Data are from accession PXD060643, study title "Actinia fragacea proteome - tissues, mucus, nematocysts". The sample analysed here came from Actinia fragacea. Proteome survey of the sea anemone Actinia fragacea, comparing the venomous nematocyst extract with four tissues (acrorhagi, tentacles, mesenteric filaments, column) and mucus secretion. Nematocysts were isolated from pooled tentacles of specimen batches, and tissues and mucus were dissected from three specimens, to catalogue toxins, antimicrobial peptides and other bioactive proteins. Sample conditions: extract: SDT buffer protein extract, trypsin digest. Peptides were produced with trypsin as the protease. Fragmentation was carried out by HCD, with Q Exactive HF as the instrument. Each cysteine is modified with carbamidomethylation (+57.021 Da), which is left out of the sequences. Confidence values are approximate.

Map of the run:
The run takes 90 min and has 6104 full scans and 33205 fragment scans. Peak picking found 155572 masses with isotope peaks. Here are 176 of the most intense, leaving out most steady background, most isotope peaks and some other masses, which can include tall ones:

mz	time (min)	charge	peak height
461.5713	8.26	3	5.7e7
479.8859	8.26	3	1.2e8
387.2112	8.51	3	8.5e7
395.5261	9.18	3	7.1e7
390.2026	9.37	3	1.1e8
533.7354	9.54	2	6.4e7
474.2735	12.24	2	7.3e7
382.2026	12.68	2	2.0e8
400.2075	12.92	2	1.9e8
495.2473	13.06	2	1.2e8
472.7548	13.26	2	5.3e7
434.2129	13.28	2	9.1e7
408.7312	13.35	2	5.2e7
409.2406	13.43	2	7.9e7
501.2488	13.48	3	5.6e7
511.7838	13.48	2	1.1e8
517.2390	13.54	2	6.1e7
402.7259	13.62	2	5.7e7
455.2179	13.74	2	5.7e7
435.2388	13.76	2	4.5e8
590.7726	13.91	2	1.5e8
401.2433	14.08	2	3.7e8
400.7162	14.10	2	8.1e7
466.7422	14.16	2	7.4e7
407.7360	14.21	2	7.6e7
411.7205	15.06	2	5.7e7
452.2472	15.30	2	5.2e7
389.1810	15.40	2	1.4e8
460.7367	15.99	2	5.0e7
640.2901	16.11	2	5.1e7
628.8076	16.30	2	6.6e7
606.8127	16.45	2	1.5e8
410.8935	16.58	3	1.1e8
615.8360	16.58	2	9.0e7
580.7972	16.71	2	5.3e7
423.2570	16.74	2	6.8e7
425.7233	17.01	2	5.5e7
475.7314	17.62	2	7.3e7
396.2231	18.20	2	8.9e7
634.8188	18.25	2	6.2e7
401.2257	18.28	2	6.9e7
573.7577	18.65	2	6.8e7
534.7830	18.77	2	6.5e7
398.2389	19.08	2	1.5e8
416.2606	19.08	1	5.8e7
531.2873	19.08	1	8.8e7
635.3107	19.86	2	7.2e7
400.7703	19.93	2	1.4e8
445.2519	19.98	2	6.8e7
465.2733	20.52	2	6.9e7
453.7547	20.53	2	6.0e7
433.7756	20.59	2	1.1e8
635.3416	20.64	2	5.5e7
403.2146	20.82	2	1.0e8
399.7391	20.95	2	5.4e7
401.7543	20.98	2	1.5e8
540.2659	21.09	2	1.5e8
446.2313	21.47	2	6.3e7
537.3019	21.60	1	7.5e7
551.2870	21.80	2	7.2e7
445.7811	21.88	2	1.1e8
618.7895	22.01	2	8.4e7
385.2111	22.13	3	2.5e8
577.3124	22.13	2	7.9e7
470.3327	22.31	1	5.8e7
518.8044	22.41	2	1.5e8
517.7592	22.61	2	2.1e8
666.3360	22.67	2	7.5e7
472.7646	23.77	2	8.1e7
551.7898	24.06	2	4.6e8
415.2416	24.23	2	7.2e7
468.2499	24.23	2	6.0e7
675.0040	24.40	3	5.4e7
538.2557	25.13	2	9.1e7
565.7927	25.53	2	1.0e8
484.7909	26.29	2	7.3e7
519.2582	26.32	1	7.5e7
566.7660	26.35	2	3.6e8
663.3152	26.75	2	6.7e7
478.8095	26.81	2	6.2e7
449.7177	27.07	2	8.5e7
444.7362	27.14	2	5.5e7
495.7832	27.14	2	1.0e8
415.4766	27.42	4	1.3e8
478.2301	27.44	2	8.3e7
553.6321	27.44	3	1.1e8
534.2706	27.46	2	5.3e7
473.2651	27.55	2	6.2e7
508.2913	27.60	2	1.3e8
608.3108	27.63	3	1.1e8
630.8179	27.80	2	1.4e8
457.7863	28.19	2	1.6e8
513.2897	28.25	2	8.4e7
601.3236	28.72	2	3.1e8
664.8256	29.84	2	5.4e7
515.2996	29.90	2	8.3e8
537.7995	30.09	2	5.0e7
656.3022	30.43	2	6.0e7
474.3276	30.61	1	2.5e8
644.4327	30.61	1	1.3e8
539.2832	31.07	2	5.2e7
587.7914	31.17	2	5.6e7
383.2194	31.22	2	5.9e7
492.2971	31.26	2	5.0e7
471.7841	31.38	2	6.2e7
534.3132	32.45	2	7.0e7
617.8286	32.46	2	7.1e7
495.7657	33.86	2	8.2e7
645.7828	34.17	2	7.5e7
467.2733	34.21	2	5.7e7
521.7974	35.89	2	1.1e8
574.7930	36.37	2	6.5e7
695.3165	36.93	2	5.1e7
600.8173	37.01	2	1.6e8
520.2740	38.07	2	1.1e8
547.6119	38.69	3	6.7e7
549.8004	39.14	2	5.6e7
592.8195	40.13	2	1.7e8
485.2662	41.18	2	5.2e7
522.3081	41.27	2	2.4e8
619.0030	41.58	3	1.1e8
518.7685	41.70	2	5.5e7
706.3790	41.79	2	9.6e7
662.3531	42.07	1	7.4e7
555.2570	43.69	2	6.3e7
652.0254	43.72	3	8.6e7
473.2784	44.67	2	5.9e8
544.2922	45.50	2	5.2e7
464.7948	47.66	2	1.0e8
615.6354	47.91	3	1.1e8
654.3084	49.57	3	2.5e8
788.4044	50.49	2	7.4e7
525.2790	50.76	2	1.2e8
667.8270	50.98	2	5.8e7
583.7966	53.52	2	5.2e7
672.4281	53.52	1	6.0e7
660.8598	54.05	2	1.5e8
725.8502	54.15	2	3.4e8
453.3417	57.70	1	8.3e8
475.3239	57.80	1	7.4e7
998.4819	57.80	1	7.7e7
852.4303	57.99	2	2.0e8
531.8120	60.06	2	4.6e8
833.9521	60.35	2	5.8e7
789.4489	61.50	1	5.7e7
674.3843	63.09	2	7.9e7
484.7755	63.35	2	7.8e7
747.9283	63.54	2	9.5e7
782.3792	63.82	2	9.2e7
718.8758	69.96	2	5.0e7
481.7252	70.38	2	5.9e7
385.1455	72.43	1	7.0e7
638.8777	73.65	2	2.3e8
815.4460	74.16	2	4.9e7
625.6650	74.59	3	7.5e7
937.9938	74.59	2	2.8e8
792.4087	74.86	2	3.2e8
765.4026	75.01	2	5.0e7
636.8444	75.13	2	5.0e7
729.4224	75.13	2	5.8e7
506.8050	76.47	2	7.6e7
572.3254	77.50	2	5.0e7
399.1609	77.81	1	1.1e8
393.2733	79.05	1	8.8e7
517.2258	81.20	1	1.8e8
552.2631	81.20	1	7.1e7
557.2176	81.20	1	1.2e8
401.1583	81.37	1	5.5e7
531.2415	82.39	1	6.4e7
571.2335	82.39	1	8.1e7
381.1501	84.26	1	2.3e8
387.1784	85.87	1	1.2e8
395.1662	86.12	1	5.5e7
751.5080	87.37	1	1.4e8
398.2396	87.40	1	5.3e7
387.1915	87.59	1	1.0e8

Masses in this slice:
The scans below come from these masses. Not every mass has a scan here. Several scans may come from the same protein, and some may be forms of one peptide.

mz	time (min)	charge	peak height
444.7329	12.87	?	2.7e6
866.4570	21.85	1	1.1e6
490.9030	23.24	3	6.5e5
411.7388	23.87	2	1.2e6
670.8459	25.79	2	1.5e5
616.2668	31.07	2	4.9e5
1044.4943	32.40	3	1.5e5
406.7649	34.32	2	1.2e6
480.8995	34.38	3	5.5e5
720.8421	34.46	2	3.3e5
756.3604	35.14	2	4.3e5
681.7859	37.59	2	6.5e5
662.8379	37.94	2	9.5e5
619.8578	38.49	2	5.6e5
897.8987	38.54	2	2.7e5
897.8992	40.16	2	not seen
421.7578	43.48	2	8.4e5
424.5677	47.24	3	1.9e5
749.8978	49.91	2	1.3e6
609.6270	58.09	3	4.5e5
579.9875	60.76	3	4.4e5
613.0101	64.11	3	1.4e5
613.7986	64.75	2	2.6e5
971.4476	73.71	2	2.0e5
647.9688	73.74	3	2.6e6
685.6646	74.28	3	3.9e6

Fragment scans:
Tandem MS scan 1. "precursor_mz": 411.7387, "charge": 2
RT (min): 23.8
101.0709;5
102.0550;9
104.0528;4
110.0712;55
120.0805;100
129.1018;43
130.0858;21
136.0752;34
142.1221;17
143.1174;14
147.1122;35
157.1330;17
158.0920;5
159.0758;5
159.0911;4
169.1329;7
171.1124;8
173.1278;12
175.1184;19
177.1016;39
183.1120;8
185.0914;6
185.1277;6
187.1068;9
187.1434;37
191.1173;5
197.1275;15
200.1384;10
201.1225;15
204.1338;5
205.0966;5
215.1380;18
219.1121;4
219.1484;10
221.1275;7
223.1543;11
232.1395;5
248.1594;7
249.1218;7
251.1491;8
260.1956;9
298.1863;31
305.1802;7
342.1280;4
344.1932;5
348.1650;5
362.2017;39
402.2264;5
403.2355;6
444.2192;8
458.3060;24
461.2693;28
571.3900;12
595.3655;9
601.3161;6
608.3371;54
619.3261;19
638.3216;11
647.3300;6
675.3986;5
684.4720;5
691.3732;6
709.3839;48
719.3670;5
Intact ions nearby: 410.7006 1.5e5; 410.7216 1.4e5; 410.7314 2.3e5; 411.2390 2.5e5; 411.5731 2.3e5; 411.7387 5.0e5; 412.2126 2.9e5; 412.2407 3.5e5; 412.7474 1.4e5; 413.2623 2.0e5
Identified fragments:
147.1122	y1+
248.1594	y2+
305.1802	y3+
608.3371	y6+
709.3839	y7+
215.1380	b2+
362.2017	b3+
461.2693	b4+
129.1018	y1-H2O+
130.0858	y1-NH3+
691.3732	y7-H2O+
197.1275	b2-H2O+
344.1932	b3-H2O+
187.1434	a2+
159.0758	internal-GT
221.1275	internal-TF-CO
249.1218	internal-TF
120.0805	imm(F)
Ranked matches:
  ITFVGGTK [99%]
From: Zinc finger RNA-binding protein-like (LOC116290562, A0A6P8HAJ9, Actinia tenebrosa)

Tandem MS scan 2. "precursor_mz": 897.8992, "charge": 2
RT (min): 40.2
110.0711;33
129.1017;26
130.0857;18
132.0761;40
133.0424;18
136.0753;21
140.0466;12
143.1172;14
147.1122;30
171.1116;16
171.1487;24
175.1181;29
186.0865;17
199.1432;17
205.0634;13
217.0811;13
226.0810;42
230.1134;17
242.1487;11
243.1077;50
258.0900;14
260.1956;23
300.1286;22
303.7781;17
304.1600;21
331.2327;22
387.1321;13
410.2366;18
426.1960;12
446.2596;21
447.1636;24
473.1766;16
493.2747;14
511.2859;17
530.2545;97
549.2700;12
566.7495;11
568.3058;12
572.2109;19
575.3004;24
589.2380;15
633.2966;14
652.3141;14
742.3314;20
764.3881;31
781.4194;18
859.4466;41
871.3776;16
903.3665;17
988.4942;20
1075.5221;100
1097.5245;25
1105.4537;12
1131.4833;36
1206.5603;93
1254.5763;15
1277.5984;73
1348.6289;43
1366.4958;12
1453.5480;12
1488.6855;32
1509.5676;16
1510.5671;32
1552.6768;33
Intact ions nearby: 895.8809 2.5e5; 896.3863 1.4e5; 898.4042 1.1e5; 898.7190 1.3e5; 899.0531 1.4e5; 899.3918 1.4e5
Identified fragments:
147.1122	y1+
260.1956	y2+
331.2327	y3+
446.2596	y4+
575.3004	y5+
859.4466	y8+
988.4942	y9+
1075.5221	y10+
1206.5603	y11+
1277.5984	y12+
1348.6289	y13+
243.1077	b2+
300.1286	b3+
447.1636	b4+
589.2380	b6+
129.1017	y1-H2O+
130.0857	y1-NH3+
1488.6855	y15-CH4SO+
226.0810	b2-NH3+
572.2109	b6-NH3+
186.0865	internal-QG
205.0634	internal-GM[+15.9949]
217.0811	internal-SE
Ranked matches:
  NQGM[+15.9949]AAMSEGNLEDAIK [99%]
From: Hsc70-interacting protein-like isoform X1 (LOC116288312, A0A6P8H644, Actinia tenebrosa)

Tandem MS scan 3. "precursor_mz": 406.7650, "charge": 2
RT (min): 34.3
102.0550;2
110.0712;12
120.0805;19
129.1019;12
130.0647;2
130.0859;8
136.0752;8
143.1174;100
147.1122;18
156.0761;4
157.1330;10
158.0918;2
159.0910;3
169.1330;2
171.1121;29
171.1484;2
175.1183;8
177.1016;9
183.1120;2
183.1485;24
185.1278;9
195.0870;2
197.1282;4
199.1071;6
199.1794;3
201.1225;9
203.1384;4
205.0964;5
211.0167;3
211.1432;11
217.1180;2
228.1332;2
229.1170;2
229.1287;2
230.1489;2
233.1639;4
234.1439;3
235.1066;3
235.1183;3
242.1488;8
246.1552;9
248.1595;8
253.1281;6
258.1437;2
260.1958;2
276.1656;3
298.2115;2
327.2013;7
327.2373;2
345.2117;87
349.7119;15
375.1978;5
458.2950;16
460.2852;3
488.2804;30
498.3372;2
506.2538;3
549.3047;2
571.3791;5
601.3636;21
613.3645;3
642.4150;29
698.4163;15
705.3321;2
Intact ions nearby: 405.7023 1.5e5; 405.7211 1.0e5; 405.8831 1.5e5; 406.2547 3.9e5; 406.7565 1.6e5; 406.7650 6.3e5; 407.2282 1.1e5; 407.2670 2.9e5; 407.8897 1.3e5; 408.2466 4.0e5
Identified fragments:
147.1122	y1+
248.1595	y2+
345.2117	y3+
458.2950	y4+
571.3791	y5+
642.4150	y6+
171.1121	b2+
242.1488	b3+
129.1019	y1-H2O+
130.0859	y1-NH3+
230.1489	y2-H2O+
327.2013	y3-H2O+
143.1174	a2+
157.1330	internal-IA-CO
183.1485	internal-IP-CO
185.1278	internal-IA
199.1071	internal-PT
211.1432	internal-IP
298.2115	internal-IAI
Ranked matches:
  GIAIIPTK [99%]
From: Xanthine dehydrogenase/oxidase-like (LOC116292241, A0A6P8HRR6, Actinia tenebrosa)

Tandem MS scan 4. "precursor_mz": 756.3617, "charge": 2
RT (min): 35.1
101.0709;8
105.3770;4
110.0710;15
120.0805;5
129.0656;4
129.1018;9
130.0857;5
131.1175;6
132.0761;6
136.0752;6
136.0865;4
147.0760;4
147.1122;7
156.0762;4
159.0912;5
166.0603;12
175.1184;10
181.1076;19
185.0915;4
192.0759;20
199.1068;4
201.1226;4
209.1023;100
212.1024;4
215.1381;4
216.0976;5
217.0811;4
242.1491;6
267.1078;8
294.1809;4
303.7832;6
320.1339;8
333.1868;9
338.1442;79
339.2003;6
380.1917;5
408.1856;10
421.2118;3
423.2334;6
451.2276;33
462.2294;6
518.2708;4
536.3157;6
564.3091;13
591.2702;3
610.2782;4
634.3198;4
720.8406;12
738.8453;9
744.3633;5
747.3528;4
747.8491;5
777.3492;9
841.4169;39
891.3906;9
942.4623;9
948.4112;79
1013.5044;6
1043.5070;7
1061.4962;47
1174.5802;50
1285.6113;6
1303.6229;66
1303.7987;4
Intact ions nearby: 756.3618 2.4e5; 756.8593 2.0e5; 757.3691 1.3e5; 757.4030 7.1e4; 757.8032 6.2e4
Identified fragments:
175.1184	y1+
333.1868	y3+
462.2294	y4+
591.2702	y5+
777.3492	y6+
891.3906	y7+
948.4112	y8+
1061.4962	y9+
1174.5802	y10+
1303.6229	y11+
720.8406	y12++
209.1023	b2+
338.1442	b3+
451.2276	b4+
564.3091	b5+
1285.6113	y11-H2O+
320.1339	b3-H2O+
181.1076	a2+
423.2334	a4+
536.3157	a5+
747.3528	precursor-H2O++
747.8491	precursor-NH3++
217.0811	internal-ES
267.1078	internal-HE
380.1917	internal-HEL
110.0710	imm(H)
159.0912	imm(W)
Ranked matches:
  AHELLGNWEESAR [99%]
From: Hsc70-interacting protein-like isoform X1 (LOC116288312, A0A6P8H644, Actinia tenebrosa)

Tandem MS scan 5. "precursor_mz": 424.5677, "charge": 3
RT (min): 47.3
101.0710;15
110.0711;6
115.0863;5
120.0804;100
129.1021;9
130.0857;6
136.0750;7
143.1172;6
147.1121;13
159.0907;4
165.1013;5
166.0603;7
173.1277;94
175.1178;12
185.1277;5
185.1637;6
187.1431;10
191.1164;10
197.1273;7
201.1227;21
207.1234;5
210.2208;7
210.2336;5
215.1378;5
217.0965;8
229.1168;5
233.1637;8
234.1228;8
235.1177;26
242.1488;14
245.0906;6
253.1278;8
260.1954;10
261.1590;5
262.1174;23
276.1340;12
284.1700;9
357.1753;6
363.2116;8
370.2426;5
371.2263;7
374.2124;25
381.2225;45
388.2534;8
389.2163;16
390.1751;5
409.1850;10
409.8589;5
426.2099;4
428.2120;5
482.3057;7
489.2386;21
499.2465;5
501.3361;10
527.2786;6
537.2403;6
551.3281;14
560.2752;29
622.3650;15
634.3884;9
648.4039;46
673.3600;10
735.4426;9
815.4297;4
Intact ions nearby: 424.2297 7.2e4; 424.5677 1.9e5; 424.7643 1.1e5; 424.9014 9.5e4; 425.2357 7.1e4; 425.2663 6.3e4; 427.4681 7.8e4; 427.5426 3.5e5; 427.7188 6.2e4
Identified fragments:
147.1121	y1+
284.1700	y2+
381.2225	y3+
191.1164	y3++
551.3281	y5+
622.3650	y6+
735.4426	y7+
262.1174	b2+
409.1850	b3+
537.2403	b4+
129.1021	y1-H2O+
130.0857	y1-NH3+
363.2116	y3-H2O+
245.0906	b2-NH3+
234.1228	a2+
242.1488	internal-IAG
389.2163	internal-FQI
390.1751	internal-NFQ
101.0710	imm(Q)
110.0711	imm(H)
120.0804	imm(F)
Ranked matches:
  FNFQIAGIPHK [99%]
From: Dystroglycan 1 (LOC116304304, A0A6P8ISK5, Actinia tenebrosa)

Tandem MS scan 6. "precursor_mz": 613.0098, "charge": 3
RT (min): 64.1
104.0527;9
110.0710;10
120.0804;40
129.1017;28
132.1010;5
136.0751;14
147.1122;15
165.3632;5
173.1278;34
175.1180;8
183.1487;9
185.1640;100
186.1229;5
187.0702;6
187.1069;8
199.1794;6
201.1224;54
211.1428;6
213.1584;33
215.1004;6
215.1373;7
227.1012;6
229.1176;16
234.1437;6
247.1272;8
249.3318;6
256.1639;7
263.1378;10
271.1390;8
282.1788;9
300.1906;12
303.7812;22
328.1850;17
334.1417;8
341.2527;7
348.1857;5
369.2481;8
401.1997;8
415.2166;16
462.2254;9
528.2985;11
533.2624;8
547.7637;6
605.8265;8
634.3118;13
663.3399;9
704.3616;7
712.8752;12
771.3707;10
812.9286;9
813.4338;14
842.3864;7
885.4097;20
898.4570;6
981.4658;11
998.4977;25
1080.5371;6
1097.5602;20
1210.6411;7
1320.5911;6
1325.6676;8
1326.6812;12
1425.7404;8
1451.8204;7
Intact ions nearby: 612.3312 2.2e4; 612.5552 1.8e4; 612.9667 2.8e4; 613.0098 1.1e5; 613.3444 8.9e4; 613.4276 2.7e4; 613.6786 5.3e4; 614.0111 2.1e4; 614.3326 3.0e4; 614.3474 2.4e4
Identified fragments:
147.1122	y1+
234.1437	y2+
348.1857	y3+
462.2254	y4+
533.2624	y5+
634.3118	y6+
771.3707	y7+
885.4097	y8+
998.4977	y9+
1097.5602	y10+
1210.6411	y11+
605.8265	y11++
1325.6676	y12+
663.3399	y12++
712.8752	y13++
812.9286	y15++
213.1584	b2+
300.1906	b3+
129.1017	y1-H2O+
981.4658	y9-NH3+
1080.5371	y10-NH3+
704.3616	y13-NH3++
282.1788	b3-H2O+
185.1640	a2+
173.1278	internal-IS-CO
187.1069	internal-VD-CO
201.1224	internal-IS
215.1004	internal-VD
229.1176	internal-DI
328.1850	internal-IVD
415.2166	internal-SIVD
110.0710	imm(H)
813.4338	y15++ 13C
1326.6812	y12+ 13C
Ranked matches:
  VISIVDIVLNHTANNSK [99%]
From: Glycogen debranching enzyme (LOC116302781, A0A6P8INB7, Actinia tenebrosa)

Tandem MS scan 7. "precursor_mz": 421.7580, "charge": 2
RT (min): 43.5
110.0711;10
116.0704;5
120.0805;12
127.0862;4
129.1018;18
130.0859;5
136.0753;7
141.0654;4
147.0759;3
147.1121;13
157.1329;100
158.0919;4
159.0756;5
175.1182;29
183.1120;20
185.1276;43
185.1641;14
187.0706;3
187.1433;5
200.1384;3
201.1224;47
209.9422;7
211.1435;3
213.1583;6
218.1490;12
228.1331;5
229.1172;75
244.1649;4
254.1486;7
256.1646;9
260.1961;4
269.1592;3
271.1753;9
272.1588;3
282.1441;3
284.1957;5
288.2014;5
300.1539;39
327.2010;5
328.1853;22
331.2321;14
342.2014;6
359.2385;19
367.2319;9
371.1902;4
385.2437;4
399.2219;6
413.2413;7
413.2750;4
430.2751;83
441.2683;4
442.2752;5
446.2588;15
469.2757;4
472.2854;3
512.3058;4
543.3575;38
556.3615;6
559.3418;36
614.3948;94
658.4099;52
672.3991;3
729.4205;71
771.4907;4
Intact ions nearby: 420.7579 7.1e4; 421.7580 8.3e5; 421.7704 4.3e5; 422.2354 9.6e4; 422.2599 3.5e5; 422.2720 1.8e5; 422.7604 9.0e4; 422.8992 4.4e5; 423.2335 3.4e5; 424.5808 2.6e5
Identified fragments:
175.1182	y1+
288.2014	y2+
359.2385	y3+
430.2751	y4+
543.3575	y5+
614.3948	y6+
729.4205	y7+
229.1172	b2+
300.1539	b3+
413.2413	b4+
158.0919	y1-NH3+
271.1753	y2-NH3+
282.1441	b3-H2O+
201.1224	a2+
272.1588	a3+
385.2437	a4+
157.1329	internal-AL-CO
159.0756	internal-DA-CO
185.1276	internal-AL
187.0706	internal-DA
256.1646	internal-ALA
327.2010	internal-ALAA
371.1902	internal-DALA
Ranked matches:
  LDALAALR [99%]
From: Zinc finger RNA-binding protein-like (LOC116290562, A0A6P8HAJ9, Actinia tenebrosa)

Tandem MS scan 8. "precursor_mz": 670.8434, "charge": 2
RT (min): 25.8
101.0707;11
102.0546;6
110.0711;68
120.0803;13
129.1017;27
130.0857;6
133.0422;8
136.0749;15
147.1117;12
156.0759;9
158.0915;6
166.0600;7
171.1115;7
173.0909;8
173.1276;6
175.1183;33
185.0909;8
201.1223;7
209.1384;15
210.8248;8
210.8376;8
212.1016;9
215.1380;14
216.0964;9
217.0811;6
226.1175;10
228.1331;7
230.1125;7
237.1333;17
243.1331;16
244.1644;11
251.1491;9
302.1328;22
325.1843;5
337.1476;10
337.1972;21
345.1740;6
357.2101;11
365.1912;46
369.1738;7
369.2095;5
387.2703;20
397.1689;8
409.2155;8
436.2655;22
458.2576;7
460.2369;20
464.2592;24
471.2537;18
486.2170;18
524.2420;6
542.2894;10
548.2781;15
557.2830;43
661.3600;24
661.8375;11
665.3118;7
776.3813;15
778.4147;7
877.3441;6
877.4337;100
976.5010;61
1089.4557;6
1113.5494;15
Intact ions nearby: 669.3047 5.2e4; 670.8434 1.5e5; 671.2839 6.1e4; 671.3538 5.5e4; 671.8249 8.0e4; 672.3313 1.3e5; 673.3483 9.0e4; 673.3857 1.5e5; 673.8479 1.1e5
Identified fragments:
175.1183	y1+
548.2781	y5+
661.3600	y6+
776.3813	y7+
877.4337	y8+
976.5010	y9+
1113.5494	y10+
557.2830	y10++
228.1331	b3+
365.1912	b4+
464.2592	b5+
158.0915	y1-NH3+
337.1972	a4+
436.2655	a5+
661.8375	precursor-H2O++
171.1115	internal-GI
173.1276	internal-VT-CO
201.1223	internal-VT
209.1384	internal-HV-CO
215.1380	internal-IT
216.0964	internal-TN
217.0811	internal-TD
237.1333	internal-HV
251.1491	internal-IH
110.0711	imm(H)
Ranked matches:
  GGIHVTDITNASR [90%]
From: Probable glycerol kinase (LOC116303129, A0A6P8INL1, Actinia tenebrosa)

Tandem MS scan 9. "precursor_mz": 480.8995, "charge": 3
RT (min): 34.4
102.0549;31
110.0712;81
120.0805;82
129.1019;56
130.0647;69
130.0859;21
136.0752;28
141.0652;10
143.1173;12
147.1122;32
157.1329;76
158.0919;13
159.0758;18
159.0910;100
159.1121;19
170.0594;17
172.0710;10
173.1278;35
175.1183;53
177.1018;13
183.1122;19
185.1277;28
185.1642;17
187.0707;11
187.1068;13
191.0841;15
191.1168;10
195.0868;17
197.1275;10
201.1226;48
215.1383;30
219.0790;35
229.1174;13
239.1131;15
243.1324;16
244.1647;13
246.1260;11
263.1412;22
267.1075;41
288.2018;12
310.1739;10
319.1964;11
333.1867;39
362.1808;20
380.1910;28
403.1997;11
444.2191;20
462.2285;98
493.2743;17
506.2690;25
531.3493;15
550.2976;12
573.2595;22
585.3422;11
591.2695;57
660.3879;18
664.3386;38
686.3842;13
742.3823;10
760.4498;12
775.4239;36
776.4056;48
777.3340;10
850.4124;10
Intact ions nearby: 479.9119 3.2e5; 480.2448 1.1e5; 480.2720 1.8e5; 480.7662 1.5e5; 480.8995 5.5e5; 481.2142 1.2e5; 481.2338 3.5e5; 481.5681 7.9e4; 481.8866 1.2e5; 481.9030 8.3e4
Compared with scan 4, this peptide measures about 71.03 Da lighter. Shared peaks include scan 4's y1+, y3+, y4+ and y5+. Shifted by that mass: that scan's b3+ to 267.1075 (b2+ here), b4+ to 380.1910 (b3+ here), b5+ to 493.2743 (b4+ here).
Identified fragments:
175.1183	y1+
333.1867	y3+
462.2285	y4+
591.2695	y5+
267.1075	b2+
380.1910	b3+
493.2743	b4+
550.2976	b5+
664.3386	b6+
850.4124	b7+
158.0919	y1-NH3+
444.2191	y4-H2O+
573.2595	y5-H2O+
362.1808	b3-H2O+
239.1131	a2+
102.0549	imm(E)
110.0712	imm(H)
159.0910	imm(W)
Ranked matches:
  HELLGNWEESAR [99%]
From: Hsc70-interacting protein-like isoform X1 (LOC116288312, A0A6P8H644, Actinia tenebrosa)

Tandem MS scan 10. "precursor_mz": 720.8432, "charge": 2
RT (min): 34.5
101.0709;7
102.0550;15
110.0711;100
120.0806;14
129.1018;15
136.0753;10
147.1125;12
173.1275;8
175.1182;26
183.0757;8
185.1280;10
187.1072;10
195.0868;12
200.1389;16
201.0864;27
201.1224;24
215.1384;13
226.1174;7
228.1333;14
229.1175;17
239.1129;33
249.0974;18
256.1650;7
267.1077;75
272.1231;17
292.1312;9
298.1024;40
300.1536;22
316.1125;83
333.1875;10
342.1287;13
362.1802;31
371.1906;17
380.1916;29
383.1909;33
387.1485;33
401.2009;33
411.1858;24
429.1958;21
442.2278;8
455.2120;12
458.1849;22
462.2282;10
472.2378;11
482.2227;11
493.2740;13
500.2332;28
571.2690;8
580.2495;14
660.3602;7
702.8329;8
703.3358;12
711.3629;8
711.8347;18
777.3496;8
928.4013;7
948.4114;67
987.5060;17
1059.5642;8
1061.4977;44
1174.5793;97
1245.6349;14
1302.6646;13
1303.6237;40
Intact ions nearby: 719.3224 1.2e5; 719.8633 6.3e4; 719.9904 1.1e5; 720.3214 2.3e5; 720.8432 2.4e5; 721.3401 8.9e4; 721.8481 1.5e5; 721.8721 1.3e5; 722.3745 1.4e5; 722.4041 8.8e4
The same neutral mass as scan 9, in a different charge state and at about the same time. Shared peaks include that scan's b2+, b3+, b4+, y1+, y3+ and y4+.
Identified fragments:
175.1182	y1+
333.1875	y3+
462.2282	y4+
777.3496	y6+
948.4114	y8+
1061.4977	y9+
1174.5793	y10+
1303.6237	y11+
267.1077	b2+
380.1916	b3+
493.2740	b4+
249.0974	b2-H2O+
362.1802	b3-H2O+
239.1129	a2+
711.8347	precursor-H2O++
102.0550	imm(E)
110.0711	imm(H)
Ranked matches:
  HELLGNWEESAR [99%]
From: Hsc70-interacting protein-like isoform X1 (LOC116288312, A0A6P8H644, Actinia tenebrosa)

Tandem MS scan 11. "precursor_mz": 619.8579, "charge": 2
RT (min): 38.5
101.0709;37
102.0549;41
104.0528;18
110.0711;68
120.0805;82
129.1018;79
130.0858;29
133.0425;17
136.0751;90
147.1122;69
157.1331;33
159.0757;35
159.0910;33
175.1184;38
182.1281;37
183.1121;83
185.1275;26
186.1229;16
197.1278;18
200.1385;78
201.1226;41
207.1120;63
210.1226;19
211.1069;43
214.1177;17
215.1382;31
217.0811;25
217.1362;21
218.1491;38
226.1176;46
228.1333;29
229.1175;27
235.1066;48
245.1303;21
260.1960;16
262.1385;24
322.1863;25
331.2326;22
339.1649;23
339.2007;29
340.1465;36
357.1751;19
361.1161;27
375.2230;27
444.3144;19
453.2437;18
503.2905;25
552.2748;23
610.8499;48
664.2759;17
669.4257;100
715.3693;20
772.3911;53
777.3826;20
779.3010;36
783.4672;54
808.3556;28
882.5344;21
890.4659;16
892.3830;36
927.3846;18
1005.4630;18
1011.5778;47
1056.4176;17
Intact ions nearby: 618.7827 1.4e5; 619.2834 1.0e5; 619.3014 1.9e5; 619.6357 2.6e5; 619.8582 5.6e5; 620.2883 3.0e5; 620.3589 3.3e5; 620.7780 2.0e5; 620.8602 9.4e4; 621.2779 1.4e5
Identified fragments:
147.1122	y1+
218.1491	y2+
331.2326	y3+
444.3144	y4+
669.4257	y6+
783.4672	y7+
882.5344	y8+
1011.5778	y9+
228.1333	b2+
357.1751	b3+
129.1018	y1-H2O+
130.0858	y1-NH3+
201.1226	y2-NH3+
210.1226	b2-H2O+
211.1069	b2-NH3+
339.1649	b3-H2O+
340.1465	b3-NH3+
552.2748	b5-H2O+
777.3826	b7-H2O+
890.4659	b8-H2O+
101.0709	a1+
200.1385	a2+
610.8499	precursor-H2O++
339.2007	internal-PQL
453.2437	internal-NPQL
102.0549	imm(E)
Ranked matches:
  QVEVNPQLLAK [99%]
From: Uncharacterized protein LOC116307431 (LOC116307431, A0A6P8J1S5, Actinia tenebrosa)

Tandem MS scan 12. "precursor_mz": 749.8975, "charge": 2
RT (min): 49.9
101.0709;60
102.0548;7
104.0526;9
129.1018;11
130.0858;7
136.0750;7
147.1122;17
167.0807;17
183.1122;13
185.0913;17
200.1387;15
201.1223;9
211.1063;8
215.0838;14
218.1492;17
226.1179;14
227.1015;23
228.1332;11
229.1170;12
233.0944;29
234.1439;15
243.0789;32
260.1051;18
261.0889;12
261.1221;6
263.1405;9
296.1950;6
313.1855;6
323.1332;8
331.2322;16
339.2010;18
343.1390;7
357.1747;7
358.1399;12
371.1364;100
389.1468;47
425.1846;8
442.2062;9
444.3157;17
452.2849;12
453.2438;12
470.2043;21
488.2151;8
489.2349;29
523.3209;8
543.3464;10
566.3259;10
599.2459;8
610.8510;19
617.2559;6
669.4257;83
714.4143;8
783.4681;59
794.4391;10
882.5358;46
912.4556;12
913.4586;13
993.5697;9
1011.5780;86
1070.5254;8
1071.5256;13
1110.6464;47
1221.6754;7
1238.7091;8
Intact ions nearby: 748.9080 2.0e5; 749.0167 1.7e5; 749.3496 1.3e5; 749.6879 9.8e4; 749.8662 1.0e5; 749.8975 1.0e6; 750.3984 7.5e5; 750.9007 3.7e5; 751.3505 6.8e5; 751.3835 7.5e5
Relative to scan 11, the neutral mass is about 260.08 Da heavier. The peaks in common include that scan's y1+, y2+, y3+, y4+, y6+, y7+, y8+ and y9+. Shifted by that mass: that scan's b2+ to 488.2151 (b4+ here), b3+ to 617.2559 (b5+ here).
Identified fragments:
147.1122	y1+
218.1492	y2+
331.2322	y3+
444.3157	y4+
669.4257	y6+
783.4681	y7+
882.5358	y8+
1011.5780	y9+
1110.6464	y10+
1238.7091	y11+
261.0889	b2+
389.1468	b3+
488.2151	b4+
617.2559	b5+
129.1018	y1-H2O+
130.0858	y1-NH3+
200.1387	y2-H2O+
201.1223	y2-NH3+
993.5697	y9-H2O+
1221.6754	y11-NH3+
610.8510	y11-H2O++
243.0789	b2-H2O+
371.1364	b3-H2O+
470.2043	b4-H2O+
599.2459	b5-H2O+
102.0548	a1+
233.0944	a2+
211.1063	internal-VE-H2O
226.1179	internal-PQ
228.1332	internal-QV
229.1170	internal-VE
260.1051	internal-MQ
339.2010	internal-PQL
357.1747	internal-QVE
452.2849	internal-PQLL
453.2438	internal-NPQL
523.3209	internal-PQLLA
101.0709	imm(Q)
104.0526	imm(M)
Ranked matches:
  EMQVEVNPQLLAK [99%]
From: Uncharacterized protein LOC116307431 (LOC116307431, A0A6P8J1S5, Actinia tenebrosa)

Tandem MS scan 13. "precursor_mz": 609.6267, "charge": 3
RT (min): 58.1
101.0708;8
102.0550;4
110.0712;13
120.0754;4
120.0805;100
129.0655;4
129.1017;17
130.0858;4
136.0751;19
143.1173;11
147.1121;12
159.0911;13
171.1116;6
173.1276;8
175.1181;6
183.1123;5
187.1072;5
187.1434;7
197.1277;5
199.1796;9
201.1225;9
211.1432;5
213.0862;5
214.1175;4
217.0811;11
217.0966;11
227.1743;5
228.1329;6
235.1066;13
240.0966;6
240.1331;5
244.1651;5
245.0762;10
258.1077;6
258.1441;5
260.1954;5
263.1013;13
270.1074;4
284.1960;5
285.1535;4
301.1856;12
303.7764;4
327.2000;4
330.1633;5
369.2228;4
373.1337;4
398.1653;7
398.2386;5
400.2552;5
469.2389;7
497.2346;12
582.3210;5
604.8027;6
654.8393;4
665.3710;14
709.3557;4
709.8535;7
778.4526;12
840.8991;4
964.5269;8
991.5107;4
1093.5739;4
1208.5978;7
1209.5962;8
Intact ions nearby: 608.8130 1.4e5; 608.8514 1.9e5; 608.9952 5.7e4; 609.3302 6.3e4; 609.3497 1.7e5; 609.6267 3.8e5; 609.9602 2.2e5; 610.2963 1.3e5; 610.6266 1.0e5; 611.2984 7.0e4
Identified fragments:
147.1121	y1+
244.1651	y2+
301.1856	y3+
400.2552	y4+
665.3710	y6+
778.4526	y7+
964.5269	y8+
1093.5739	y9+
1208.5978	y10+
604.8027	y10++
263.1013	b2+
129.1017	y1-H2O+
130.0858	y1-NH3+
709.3557	y12-H2O++
709.8535	y12-NH3++
235.1066	a2+
217.0811	internal-DE-CO
228.1329	internal-QV
240.0966	internal-EQ-H2O
245.0762	internal-DE
258.1077	internal-EQ
285.1535	internal-QVG
373.1337	internal-DEQ
101.0708	imm(Q)
102.0550	imm(E)
110.0712	imm(H)
120.0805	imm(F)
159.0911	imm(W)
1209.5962	y10+ 13C
Ranked matches:
  FDEQVDEWLHQVGPK [99%]
From: Hsc70-interacting protein-like isoform X1 (LOC116288312, A0A6P8H644, Actinia tenebrosa)

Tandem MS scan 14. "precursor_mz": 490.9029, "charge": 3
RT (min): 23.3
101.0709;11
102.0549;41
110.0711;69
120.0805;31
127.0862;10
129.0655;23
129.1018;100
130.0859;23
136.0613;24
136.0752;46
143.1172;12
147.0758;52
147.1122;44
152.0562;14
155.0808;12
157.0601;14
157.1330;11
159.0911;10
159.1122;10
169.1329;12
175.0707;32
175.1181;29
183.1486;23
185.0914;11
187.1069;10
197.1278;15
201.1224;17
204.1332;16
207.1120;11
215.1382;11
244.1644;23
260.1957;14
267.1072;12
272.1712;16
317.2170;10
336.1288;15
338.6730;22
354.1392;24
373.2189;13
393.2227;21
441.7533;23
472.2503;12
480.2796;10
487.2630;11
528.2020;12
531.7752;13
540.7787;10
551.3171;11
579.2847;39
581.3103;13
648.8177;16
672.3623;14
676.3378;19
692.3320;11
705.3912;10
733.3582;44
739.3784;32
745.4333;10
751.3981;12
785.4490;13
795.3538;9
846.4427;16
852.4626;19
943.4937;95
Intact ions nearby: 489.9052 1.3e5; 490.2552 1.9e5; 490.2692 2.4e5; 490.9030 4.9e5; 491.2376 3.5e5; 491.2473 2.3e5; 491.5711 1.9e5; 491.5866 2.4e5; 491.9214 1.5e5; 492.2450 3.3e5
Identified fragments:
175.1181	y1+
393.2227	y3+
579.2847	y5+
676.3378	y6+
338.6730	y6++
733.3582	y7+
846.4427	y8+
943.4937	y9+
472.2503	y9++
540.7787	y10++
648.8177	y12++
692.3320	y13++
175.0707	b2+
528.2020	b5+
795.3538	b8+
531.7752	y10-H2O++
157.0601	b2-H2O+
147.0758	a2+
127.0862	internal-GP-CO
155.0808	internal-GP
267.1072	internal-EH
336.1288	internal-SEH-H2O
354.1392	internal-SEH
102.0549	imm(E)
110.0711	imm(H)
120.0805	imm(F)
Ranked matches:
  SSSEHPLGPGEAFR [99%]
From: Zinc finger RNA-binding protein-like (LOC116290562, A0A6P8HAJ9, Actinia tenebrosa)

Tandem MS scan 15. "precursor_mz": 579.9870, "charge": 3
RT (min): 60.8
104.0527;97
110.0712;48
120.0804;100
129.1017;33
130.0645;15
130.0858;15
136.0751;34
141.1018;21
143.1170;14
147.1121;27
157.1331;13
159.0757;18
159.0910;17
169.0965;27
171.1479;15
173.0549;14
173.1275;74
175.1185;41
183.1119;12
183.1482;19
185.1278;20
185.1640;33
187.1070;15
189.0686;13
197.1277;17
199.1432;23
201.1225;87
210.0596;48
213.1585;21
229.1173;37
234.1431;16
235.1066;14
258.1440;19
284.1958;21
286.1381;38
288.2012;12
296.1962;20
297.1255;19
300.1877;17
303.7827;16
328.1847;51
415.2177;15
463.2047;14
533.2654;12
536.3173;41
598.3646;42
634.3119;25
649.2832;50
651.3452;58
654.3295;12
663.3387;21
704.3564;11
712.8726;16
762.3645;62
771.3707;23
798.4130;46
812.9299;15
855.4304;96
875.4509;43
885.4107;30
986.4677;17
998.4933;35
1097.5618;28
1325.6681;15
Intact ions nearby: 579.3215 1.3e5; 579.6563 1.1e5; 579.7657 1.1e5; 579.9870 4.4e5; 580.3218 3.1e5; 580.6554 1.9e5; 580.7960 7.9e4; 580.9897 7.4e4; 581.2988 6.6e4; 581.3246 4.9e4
Against scan 6, the neutral mass is about 99.07 Da lighter. The peaks in common include scan 6's y7+, y8+, y9+, y10+, y12+, y12++, y13++ and y15++. Shifted by that mass: scan 6's b3+ to 201.1225 (b2+ here).
Identified fragments:
147.1121	y1+
234.1431	y2+
533.2654	y5+
634.3119	y6+
771.3707	y7+
885.4107	y8+
998.4933	y9+
1097.5618	y10+
1325.6681	y12+
663.3387	y12++
712.8726	y13++
812.9299	y15++
201.1225	b2+
129.1017	y1-H2O+
130.0858	y1-NH3+
654.3295	y12-H2O++
704.3564	y13-NH3++
183.1119	b2-H2O+
296.1962	b3-H2O+
173.1275	a2+
300.1877	internal-SIV
328.1847	internal-IVD
415.2177	internal-SIVD
110.0712	imm(H)
Ranked matches:
  ISIVDIVLNHTANNSK [99%]
From: Glycogen debranching enzyme (LOC116302781, A0A6P8INB7, Actinia tenebrosa)

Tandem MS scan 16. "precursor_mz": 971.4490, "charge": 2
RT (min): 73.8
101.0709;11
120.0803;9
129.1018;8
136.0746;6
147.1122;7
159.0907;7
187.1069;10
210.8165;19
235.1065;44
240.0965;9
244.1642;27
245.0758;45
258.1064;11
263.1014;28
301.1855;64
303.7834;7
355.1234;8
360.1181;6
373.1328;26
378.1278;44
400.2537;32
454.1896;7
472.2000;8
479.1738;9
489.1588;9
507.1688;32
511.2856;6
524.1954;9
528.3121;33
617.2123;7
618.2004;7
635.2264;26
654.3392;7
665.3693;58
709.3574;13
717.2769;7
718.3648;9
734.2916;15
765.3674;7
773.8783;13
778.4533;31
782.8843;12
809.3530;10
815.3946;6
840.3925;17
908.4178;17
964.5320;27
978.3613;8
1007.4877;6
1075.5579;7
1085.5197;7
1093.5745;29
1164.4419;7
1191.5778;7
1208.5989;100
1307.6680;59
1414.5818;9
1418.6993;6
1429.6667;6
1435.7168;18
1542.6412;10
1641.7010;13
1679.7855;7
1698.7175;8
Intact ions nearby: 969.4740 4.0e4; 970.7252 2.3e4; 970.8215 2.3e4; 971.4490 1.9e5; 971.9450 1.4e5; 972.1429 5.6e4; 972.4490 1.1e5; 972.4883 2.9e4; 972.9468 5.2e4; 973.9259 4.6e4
Relative to scan 13, the neutral mass is about 115.03 Da heavier. Shared peaks include that scan's y2+, y3+, y4+, y6+, y7+, y8+, y9+ and y10+. Moved by the same mass: that scan's b2+ to 378.1278 (b3+ here).
Identified fragments:
147.1122	y1+
244.1642	y2+
301.1855	y3+
400.2537	y4+
528.3121	y5+
665.3693	y6+
778.4533	y7+
964.5320	y8+
1093.5745	y9+
1208.5989	y10+
1307.6680	y11+
654.3392	y11++
1435.7168	y12+
718.3648	y12++
782.8843	y13++
1679.7855	y14+
840.3925	y14++
263.1014	b2+
378.1278	b3+
507.1688	b4+
635.2264	b5+
734.2916	b6+
978.3613	b8+
1164.4419	b9+
1414.5818	b11+
1542.6412	b12+
1641.7010	b13+
1698.7175	b14+
129.1018	y1-H2O+
511.2856	y5-NH3+
1075.5579	y9-H2O+
1191.5778	y10-NH3+
1418.6993	y12-NH3+
709.3574	y12-H2O++
773.8783	y13-H2O++
360.1181	b3-H2O+
489.1588	b4-H2O+
617.2123	b5-H2O+
618.2004	b5-NH3+
235.1065	a2+
479.1738	a4+
240.0965	internal-EQ-H2O
245.0758	internal-DE
258.1064	internal-EQ
355.1234	internal-DEQ-H2O
373.1328	internal-DEQ
472.2000	internal-DEQV
101.0709	imm(Q)
120.0803	imm(F)
159.0907	imm(W)
Ranked matches:
  DFDEQVDEWLHQVGPK [99%]
From: Hsc70-interacting protein-like isoform X1 (LOC116288312, A0A6P8H644, Actinia tenebrosa)

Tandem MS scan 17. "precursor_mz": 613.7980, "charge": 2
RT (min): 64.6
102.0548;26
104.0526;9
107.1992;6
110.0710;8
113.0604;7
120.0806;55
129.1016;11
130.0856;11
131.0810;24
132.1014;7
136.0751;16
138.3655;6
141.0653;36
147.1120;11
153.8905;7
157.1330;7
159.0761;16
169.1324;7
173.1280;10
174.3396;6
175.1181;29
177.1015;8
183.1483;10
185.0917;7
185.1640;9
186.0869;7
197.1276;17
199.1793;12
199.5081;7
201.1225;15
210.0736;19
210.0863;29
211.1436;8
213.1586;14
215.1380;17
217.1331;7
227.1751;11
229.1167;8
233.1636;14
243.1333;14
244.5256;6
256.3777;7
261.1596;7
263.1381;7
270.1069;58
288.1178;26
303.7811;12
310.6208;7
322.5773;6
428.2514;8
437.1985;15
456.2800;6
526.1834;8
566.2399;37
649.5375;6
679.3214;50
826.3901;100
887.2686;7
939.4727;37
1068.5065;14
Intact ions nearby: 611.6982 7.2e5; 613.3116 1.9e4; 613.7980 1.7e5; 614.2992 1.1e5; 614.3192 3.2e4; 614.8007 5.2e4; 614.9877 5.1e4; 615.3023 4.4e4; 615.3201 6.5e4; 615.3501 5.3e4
Identified fragments:
175.1181	y1+
437.1985	y3+
566.2399	y4+
679.3214	y5+
826.3901	y6+
939.4727	y7+
159.0761	b2+
288.1178	b3+
141.0653	b2-H2O+
270.1069	b3-H2O+
131.0810	a2+
215.1380	internal-EI-CO
233.1636	internal-IF-CO
243.1333	internal-EI
261.1596	internal-IF
102.0548	imm(E)
104.0526	imm(M)
120.0806	imm(F)
Ranked matches:
  GTEIFLEMMR [99%]
From: Uncharacterized protein LOC116307431 (LOC116307431, A0A6P8J1S5, Actinia tenebrosa)

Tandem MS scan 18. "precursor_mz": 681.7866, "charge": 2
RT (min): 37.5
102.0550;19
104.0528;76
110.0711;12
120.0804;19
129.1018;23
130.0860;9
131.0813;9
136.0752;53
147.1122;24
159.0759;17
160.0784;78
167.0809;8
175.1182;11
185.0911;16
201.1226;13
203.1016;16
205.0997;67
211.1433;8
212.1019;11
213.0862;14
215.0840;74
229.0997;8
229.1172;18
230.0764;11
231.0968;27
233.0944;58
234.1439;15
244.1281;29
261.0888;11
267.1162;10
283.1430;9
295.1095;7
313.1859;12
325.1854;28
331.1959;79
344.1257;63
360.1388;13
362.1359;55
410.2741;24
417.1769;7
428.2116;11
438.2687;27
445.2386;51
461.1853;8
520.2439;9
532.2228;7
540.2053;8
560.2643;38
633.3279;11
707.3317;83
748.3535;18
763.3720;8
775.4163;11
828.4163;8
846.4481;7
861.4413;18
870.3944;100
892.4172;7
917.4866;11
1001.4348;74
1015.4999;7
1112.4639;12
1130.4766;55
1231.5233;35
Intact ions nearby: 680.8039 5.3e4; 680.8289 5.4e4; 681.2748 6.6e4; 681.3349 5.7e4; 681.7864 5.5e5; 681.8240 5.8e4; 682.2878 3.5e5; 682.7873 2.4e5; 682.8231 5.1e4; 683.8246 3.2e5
Identified fragments:
147.1122	y1+
234.1439	y2+
331.1959	y3+
445.2386	y4+
560.2643	y5+
707.3317	y6+
870.3944	y7+
1001.4348	y8+
1130.4766	y9+
1231.5233	y10+
233.0944	b2+
362.1359	b3+
129.1018	y1-H2O+
130.0860	y1-NH3+
313.1859	y3-H2O+
428.2116	y4-NH3+
1112.4639	y9-H2O+
215.0840	b2-H2O+
344.1257	b3-H2O+
205.0997	a2+
167.0809	internal-PS-H2O
185.0911	internal-PS
203.1016	internal-TE-CO
212.1019	internal-NP
213.0862	internal-TE-H2O
230.0764	internal-DN
231.0968	internal-TE
261.0888	internal-EM
267.1162	internal-MY-CO
295.1095	internal-MY
540.2053	internal-YFDN
102.0550	imm(E)
104.0528	imm(M)
120.0804	imm(F)
136.0752	imm(Y)
Ranked matches:
  MTEMYFDNPSK [99%]
From: Uncharacterized protein LOC116307431 (LOC116307431, A0A6P8J1S5, Actinia tenebrosa)

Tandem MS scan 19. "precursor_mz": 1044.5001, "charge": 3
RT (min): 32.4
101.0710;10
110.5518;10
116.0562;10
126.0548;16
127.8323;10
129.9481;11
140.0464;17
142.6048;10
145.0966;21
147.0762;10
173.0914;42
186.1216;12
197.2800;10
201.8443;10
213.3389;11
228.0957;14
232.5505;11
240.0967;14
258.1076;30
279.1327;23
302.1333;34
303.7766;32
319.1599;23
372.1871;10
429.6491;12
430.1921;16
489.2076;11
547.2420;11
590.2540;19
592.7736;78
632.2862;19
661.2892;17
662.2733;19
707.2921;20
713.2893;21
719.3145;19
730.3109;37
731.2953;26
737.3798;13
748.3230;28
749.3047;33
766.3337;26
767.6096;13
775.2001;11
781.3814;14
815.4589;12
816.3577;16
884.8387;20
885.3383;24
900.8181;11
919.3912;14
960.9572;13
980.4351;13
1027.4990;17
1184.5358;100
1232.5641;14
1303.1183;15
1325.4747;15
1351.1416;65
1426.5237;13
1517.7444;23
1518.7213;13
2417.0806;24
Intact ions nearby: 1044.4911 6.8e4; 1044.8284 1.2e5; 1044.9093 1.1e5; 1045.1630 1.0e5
Identified fragments:
1517.7444	y26++
Ranked matches:
  PTPAWRPSGEPSTDCRDHLM[+15.9949]AVKSTYR [25%]
  NDVTN[+0.9840]LLMIKECSLCYGGMAPTTVMALK [5%]
  something unlisted [70%]

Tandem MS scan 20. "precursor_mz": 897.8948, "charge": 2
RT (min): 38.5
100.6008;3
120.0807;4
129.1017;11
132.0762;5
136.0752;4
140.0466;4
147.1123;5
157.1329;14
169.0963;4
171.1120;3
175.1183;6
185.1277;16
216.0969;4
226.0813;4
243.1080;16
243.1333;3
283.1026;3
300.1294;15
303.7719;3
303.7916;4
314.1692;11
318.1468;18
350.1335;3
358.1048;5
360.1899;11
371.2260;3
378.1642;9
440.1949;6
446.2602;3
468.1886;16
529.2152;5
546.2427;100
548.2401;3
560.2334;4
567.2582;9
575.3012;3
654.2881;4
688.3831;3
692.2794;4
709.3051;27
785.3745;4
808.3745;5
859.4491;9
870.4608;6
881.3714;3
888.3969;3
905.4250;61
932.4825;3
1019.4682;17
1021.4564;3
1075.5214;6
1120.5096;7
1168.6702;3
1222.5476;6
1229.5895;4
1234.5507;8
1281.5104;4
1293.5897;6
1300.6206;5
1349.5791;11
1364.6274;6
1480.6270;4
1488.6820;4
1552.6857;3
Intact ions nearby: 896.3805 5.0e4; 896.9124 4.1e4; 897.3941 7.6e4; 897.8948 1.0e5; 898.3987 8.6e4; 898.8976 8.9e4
The same precursor as scan 2, but 2 min earlier. A modification may sit on another residue here, which would move the fragments between the two sites. The peaks in common include that scan's b2+, b3+, y1+, y4+, y5+, y8+ and y10+.
Identified fragments:
147.1123	y1+
446.2602	y4+
575.3012	y5+
688.3831	y6+
859.4491	y8+
1075.5214	y10+
1222.5476	y11+
1293.5897	y12+
1364.6274	y13+
1552.6857	y15+
243.1080	b2+
300.1294	b3+
129.1017	y1-H2O+
1229.5895	y12-CH4SO+
226.0813	b2-NH3+
283.1026	b3-NH3+
Ranked matches:
  NQGMAAM[+15.9949]SEGNLEDAIK [90%]
From: Hsc70-interacting protein-like isoform X1 (LOC116288312, A0A6P8H644, Actinia tenebrosa)
Likely interfering peptide: AIEMDNTNPVYPCNR (2+, m/z 897.40): y1+ 175.1183, b2+ 185.1277, b3+ 314.1692, y4+ 546.2427, b5+ 560.2334, y5+ 709.3051, y6+ 808.3745, y7+ 905.4250, y8+ 1019.4682, y9+ 1120.5096, y10+ 1234.5507, y11+ 1349.5791, y12+ 1480.6270

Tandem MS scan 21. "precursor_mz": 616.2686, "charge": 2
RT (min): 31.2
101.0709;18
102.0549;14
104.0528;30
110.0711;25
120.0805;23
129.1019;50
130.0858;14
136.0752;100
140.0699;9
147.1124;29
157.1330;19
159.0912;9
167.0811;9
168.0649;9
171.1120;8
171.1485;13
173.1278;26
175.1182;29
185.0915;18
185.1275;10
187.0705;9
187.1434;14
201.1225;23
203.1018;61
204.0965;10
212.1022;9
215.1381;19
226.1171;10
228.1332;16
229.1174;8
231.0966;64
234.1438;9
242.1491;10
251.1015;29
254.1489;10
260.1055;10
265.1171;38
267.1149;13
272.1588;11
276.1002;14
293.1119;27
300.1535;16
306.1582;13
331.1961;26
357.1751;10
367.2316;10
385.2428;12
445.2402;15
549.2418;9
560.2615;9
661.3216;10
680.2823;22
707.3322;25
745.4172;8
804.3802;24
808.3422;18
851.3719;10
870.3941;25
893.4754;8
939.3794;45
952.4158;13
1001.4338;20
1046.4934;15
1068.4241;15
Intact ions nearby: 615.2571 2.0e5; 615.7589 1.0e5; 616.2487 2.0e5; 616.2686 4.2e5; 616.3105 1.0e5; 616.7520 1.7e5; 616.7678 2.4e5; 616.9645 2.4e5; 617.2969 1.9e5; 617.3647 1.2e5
Against scan 18, the neutral mass is about 131.04 Da lighter. The peaks in common include scan 18's y1+, y2+, y3+, y4+, y5+, y6+, y7+ and y8+. Moved by the same mass: scan 18's b3+ to 231.0966 (b2+ here).
Identified fragments:
147.1124	y1+
234.1438	y2+
331.1961	y3+
445.2402	y4+
560.2615	y5+
707.3322	y6+
870.3941	y7+
1001.4338	y8+
231.0966	b2+
129.1019	y1-H2O+
130.0858	y1-NH3+
203.1018	a2+
102.0549	imm(E)
104.0528	imm(M)
120.0805	imm(F)
136.0752	imm(Y)
Ranked matches:
  TEMYFDNPSK [99%]
From: Uncharacterized protein LOC116307431 (LOC116307431, A0A6P8J1S5, Actinia tenebrosa)

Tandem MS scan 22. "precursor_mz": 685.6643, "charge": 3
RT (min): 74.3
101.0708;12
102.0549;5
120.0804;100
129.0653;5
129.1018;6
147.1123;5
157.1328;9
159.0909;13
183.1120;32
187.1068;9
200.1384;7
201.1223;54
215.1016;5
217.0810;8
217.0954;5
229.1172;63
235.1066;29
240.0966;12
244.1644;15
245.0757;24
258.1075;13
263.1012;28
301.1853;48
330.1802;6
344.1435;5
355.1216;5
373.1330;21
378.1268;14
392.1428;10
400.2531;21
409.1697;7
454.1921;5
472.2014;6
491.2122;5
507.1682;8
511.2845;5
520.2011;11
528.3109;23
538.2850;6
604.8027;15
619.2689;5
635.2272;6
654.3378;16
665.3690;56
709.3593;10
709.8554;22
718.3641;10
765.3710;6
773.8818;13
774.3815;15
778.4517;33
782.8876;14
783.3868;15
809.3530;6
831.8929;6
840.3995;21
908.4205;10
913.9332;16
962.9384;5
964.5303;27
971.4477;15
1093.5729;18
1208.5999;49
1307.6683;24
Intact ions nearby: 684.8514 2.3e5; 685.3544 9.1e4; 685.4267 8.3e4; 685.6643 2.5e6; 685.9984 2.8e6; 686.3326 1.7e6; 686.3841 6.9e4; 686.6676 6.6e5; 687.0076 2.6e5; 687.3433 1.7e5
Relative to scan 16, this peptide measures about 113.09 Da heavier. The peaks in common include scan 16's y8+, y9+, y10+, y11+, y11++, y12++, y13++ and y14++. Shifted by that mass: that scan's b3+ to 491.2122 (b4+ here).
Identified fragments:
147.1123	y1+
244.1644	y2+
301.1853	y3+
400.2531	y4+
528.3109	y5+
665.3690	y6+
778.4517	y7+
964.5303	y8+
1093.5729	y9+
1208.5999	y10+
604.8027	y10++
1307.6683	y11+
654.3378	y11++
718.3641	y12++
782.8876	y13++
840.3995	y14++
913.9332	y15++
971.4477	y16++
229.1172	b2+
491.2122	b4+
129.1018	y1-H2O+
511.2845	y5-NH3+
538.2850	y9-H2O++
709.3593	y12-H2O++
709.8554	y12-NH3++
773.8818	y13-H2O++
831.8929	y14-NH3++
962.9384	y16-NH3++
201.1223	a2+
187.1068	internal-VD-CO
215.1016	internal-VD
217.0810	internal-DE-CO
235.1066	internal-DF-CO
240.0966	internal-EQ-H2O
245.0757	internal-DE
258.1075	internal-EQ
263.1012	internal-DF
344.1435	internal-VDE
355.1216	internal-DEQ-H2O
373.1330	internal-DEQ
378.1268	internal-DFD
392.1428	internal-FDE
472.2014	internal-DEQV
507.1682	internal-DFDE
520.2011	internal-FDEQ
101.0708	imm(Q)
102.0549	imm(E)
120.0804	imm(F)
159.0909	imm(W)
774.3815	y13-H2O++ 13C
783.3868	y13++ 13C
Ranked matches:
  LDFDEQVDEWLHQVGPK [99%]
From: Hsc70-interacting protein-like isoform X1 (LOC116288312, A0A6P8H644, Actinia tenebrosa)

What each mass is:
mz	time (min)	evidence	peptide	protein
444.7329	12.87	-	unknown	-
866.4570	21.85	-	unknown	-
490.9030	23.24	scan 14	SSSEHPLGPGEAFR	Zinc finger RNA-binding protein-like (A0A6P8HAJ9)
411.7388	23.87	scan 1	ITFVGGTK	Zinc finger RNA-binding protein-like (A0A6P8HAJ9)
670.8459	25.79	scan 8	GGIHVTDITNASR	Probable glycerol kinase (A0A6P8INL1)
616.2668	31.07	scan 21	TEMYFDNPSK	Uncharacterized protein LOC116307431 (A0A6P8J1S5)
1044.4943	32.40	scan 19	PTPAWRPSGEPSTDCRDHLM[+15.9949]AVKSTYR (only a guess)	-
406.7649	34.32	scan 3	GIAIIPTK	Xanthine dehydrogenase/oxidase-like (A0A6P8HRR6)
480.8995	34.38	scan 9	HELLGNWEESAR	Hsc70-interacting protein-like isoform X1 (A0A6P8H644)
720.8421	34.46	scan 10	HELLGNWEESAR	Hsc70-interacting protein-like isoform X1 (A0A6P8H644)
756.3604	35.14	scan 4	AHELLGNWEESAR	Hsc70-interacting protein-like isoform X1 (A0A6P8H644)
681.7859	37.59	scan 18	MTEMYFDNPSK	Uncharacterized protein LOC116307431 (A0A6P8J1S5)
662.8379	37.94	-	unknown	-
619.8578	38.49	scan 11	QVEVNPQLLAK	Uncharacterized protein LOC116307431 (A0A6P8J1S5)
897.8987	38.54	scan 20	NQGMAAM[+15.9949]SEGNLEDAIK	Hsc70-interacting protein-like isoform X1 (A0A6P8H644)
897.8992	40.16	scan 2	NQGM[+15.9949]AAMSEGNLEDAIK	Hsc70-interacting protein-like isoform X1 (A0A6P8H644)
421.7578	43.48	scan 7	LDALAALR	Zinc finger RNA-binding protein-like (A0A6P8HAJ9)
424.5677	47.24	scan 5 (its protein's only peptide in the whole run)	FNFQIAGIPHK	Dystroglycan 1 (A0A6P8ISK5) (rests on one peptide)
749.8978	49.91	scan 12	EMQVEVNPQLLAK	Uncharacterized protein LOC116307431 (A0A6P8J1S5)
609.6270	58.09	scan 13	FDEQVDEWLHQVGPK	Hsc70-interacting protein-like isoform X1 (A0A6P8H644)
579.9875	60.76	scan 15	ISIVDIVLNHTANNSK	Glycogen debranching enzyme (A0A6P8INB7)
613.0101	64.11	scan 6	VISIVDIVLNHTANNSK	Glycogen debranching enzyme (A0A6P8INB7)
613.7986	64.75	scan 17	GTEIFLEMMR	Uncharacterized protein LOC116307431 (A0A6P8J1S5)
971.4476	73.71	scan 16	DFDEQVDEWLHQVGPK	Hsc70-interacting protein-like isoform X1 (A0A6P8H644)
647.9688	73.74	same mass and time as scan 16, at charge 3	DFDEQVDEWLHQVGPK	Hsc70-interacting protein-like isoform X1 (A0A6P8H644)
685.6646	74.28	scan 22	LDFDEQVDEWLHQVGPK	Hsc70-interacting protein-like isoform X1 (A0A6P8H644)

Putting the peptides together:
- Scans 1, 7 and 14: 3 peptides of Zinc finger RNA-binding protein-like (LOC116290562, A0A6P8HAJ9, Actinia tenebrosa). These scans cover residues 419-426, 859-866 and 915-928 of its 1055 residues.
- Scans 2, 4, 9, 10, 13, 16, 20 and 22: 6 peptides of Hsc70-interacting protein-like isoform X1 (LOC116288312, A0A6P8H644, Actinia tenebrosa). These scans cover residues 129-145, 201-213 and 221-237 of its 465 residues.
- Scans 6 and 15: 2 peptides of Glycogen debranching enzyme (LOC116302781, A0A6P8INB7, Actinia tenebrosa). These scans cover residues 221-237 of its 1463 residues.
- Scans 11, 12, 17, 18 and 21: 5 peptides of Uncharacterized protein LOC116307431 (LOC116307431, A0A6P8J1S5, Actinia tenebrosa). These scans cover residues 112-122 and 144-166 of its 182 residues.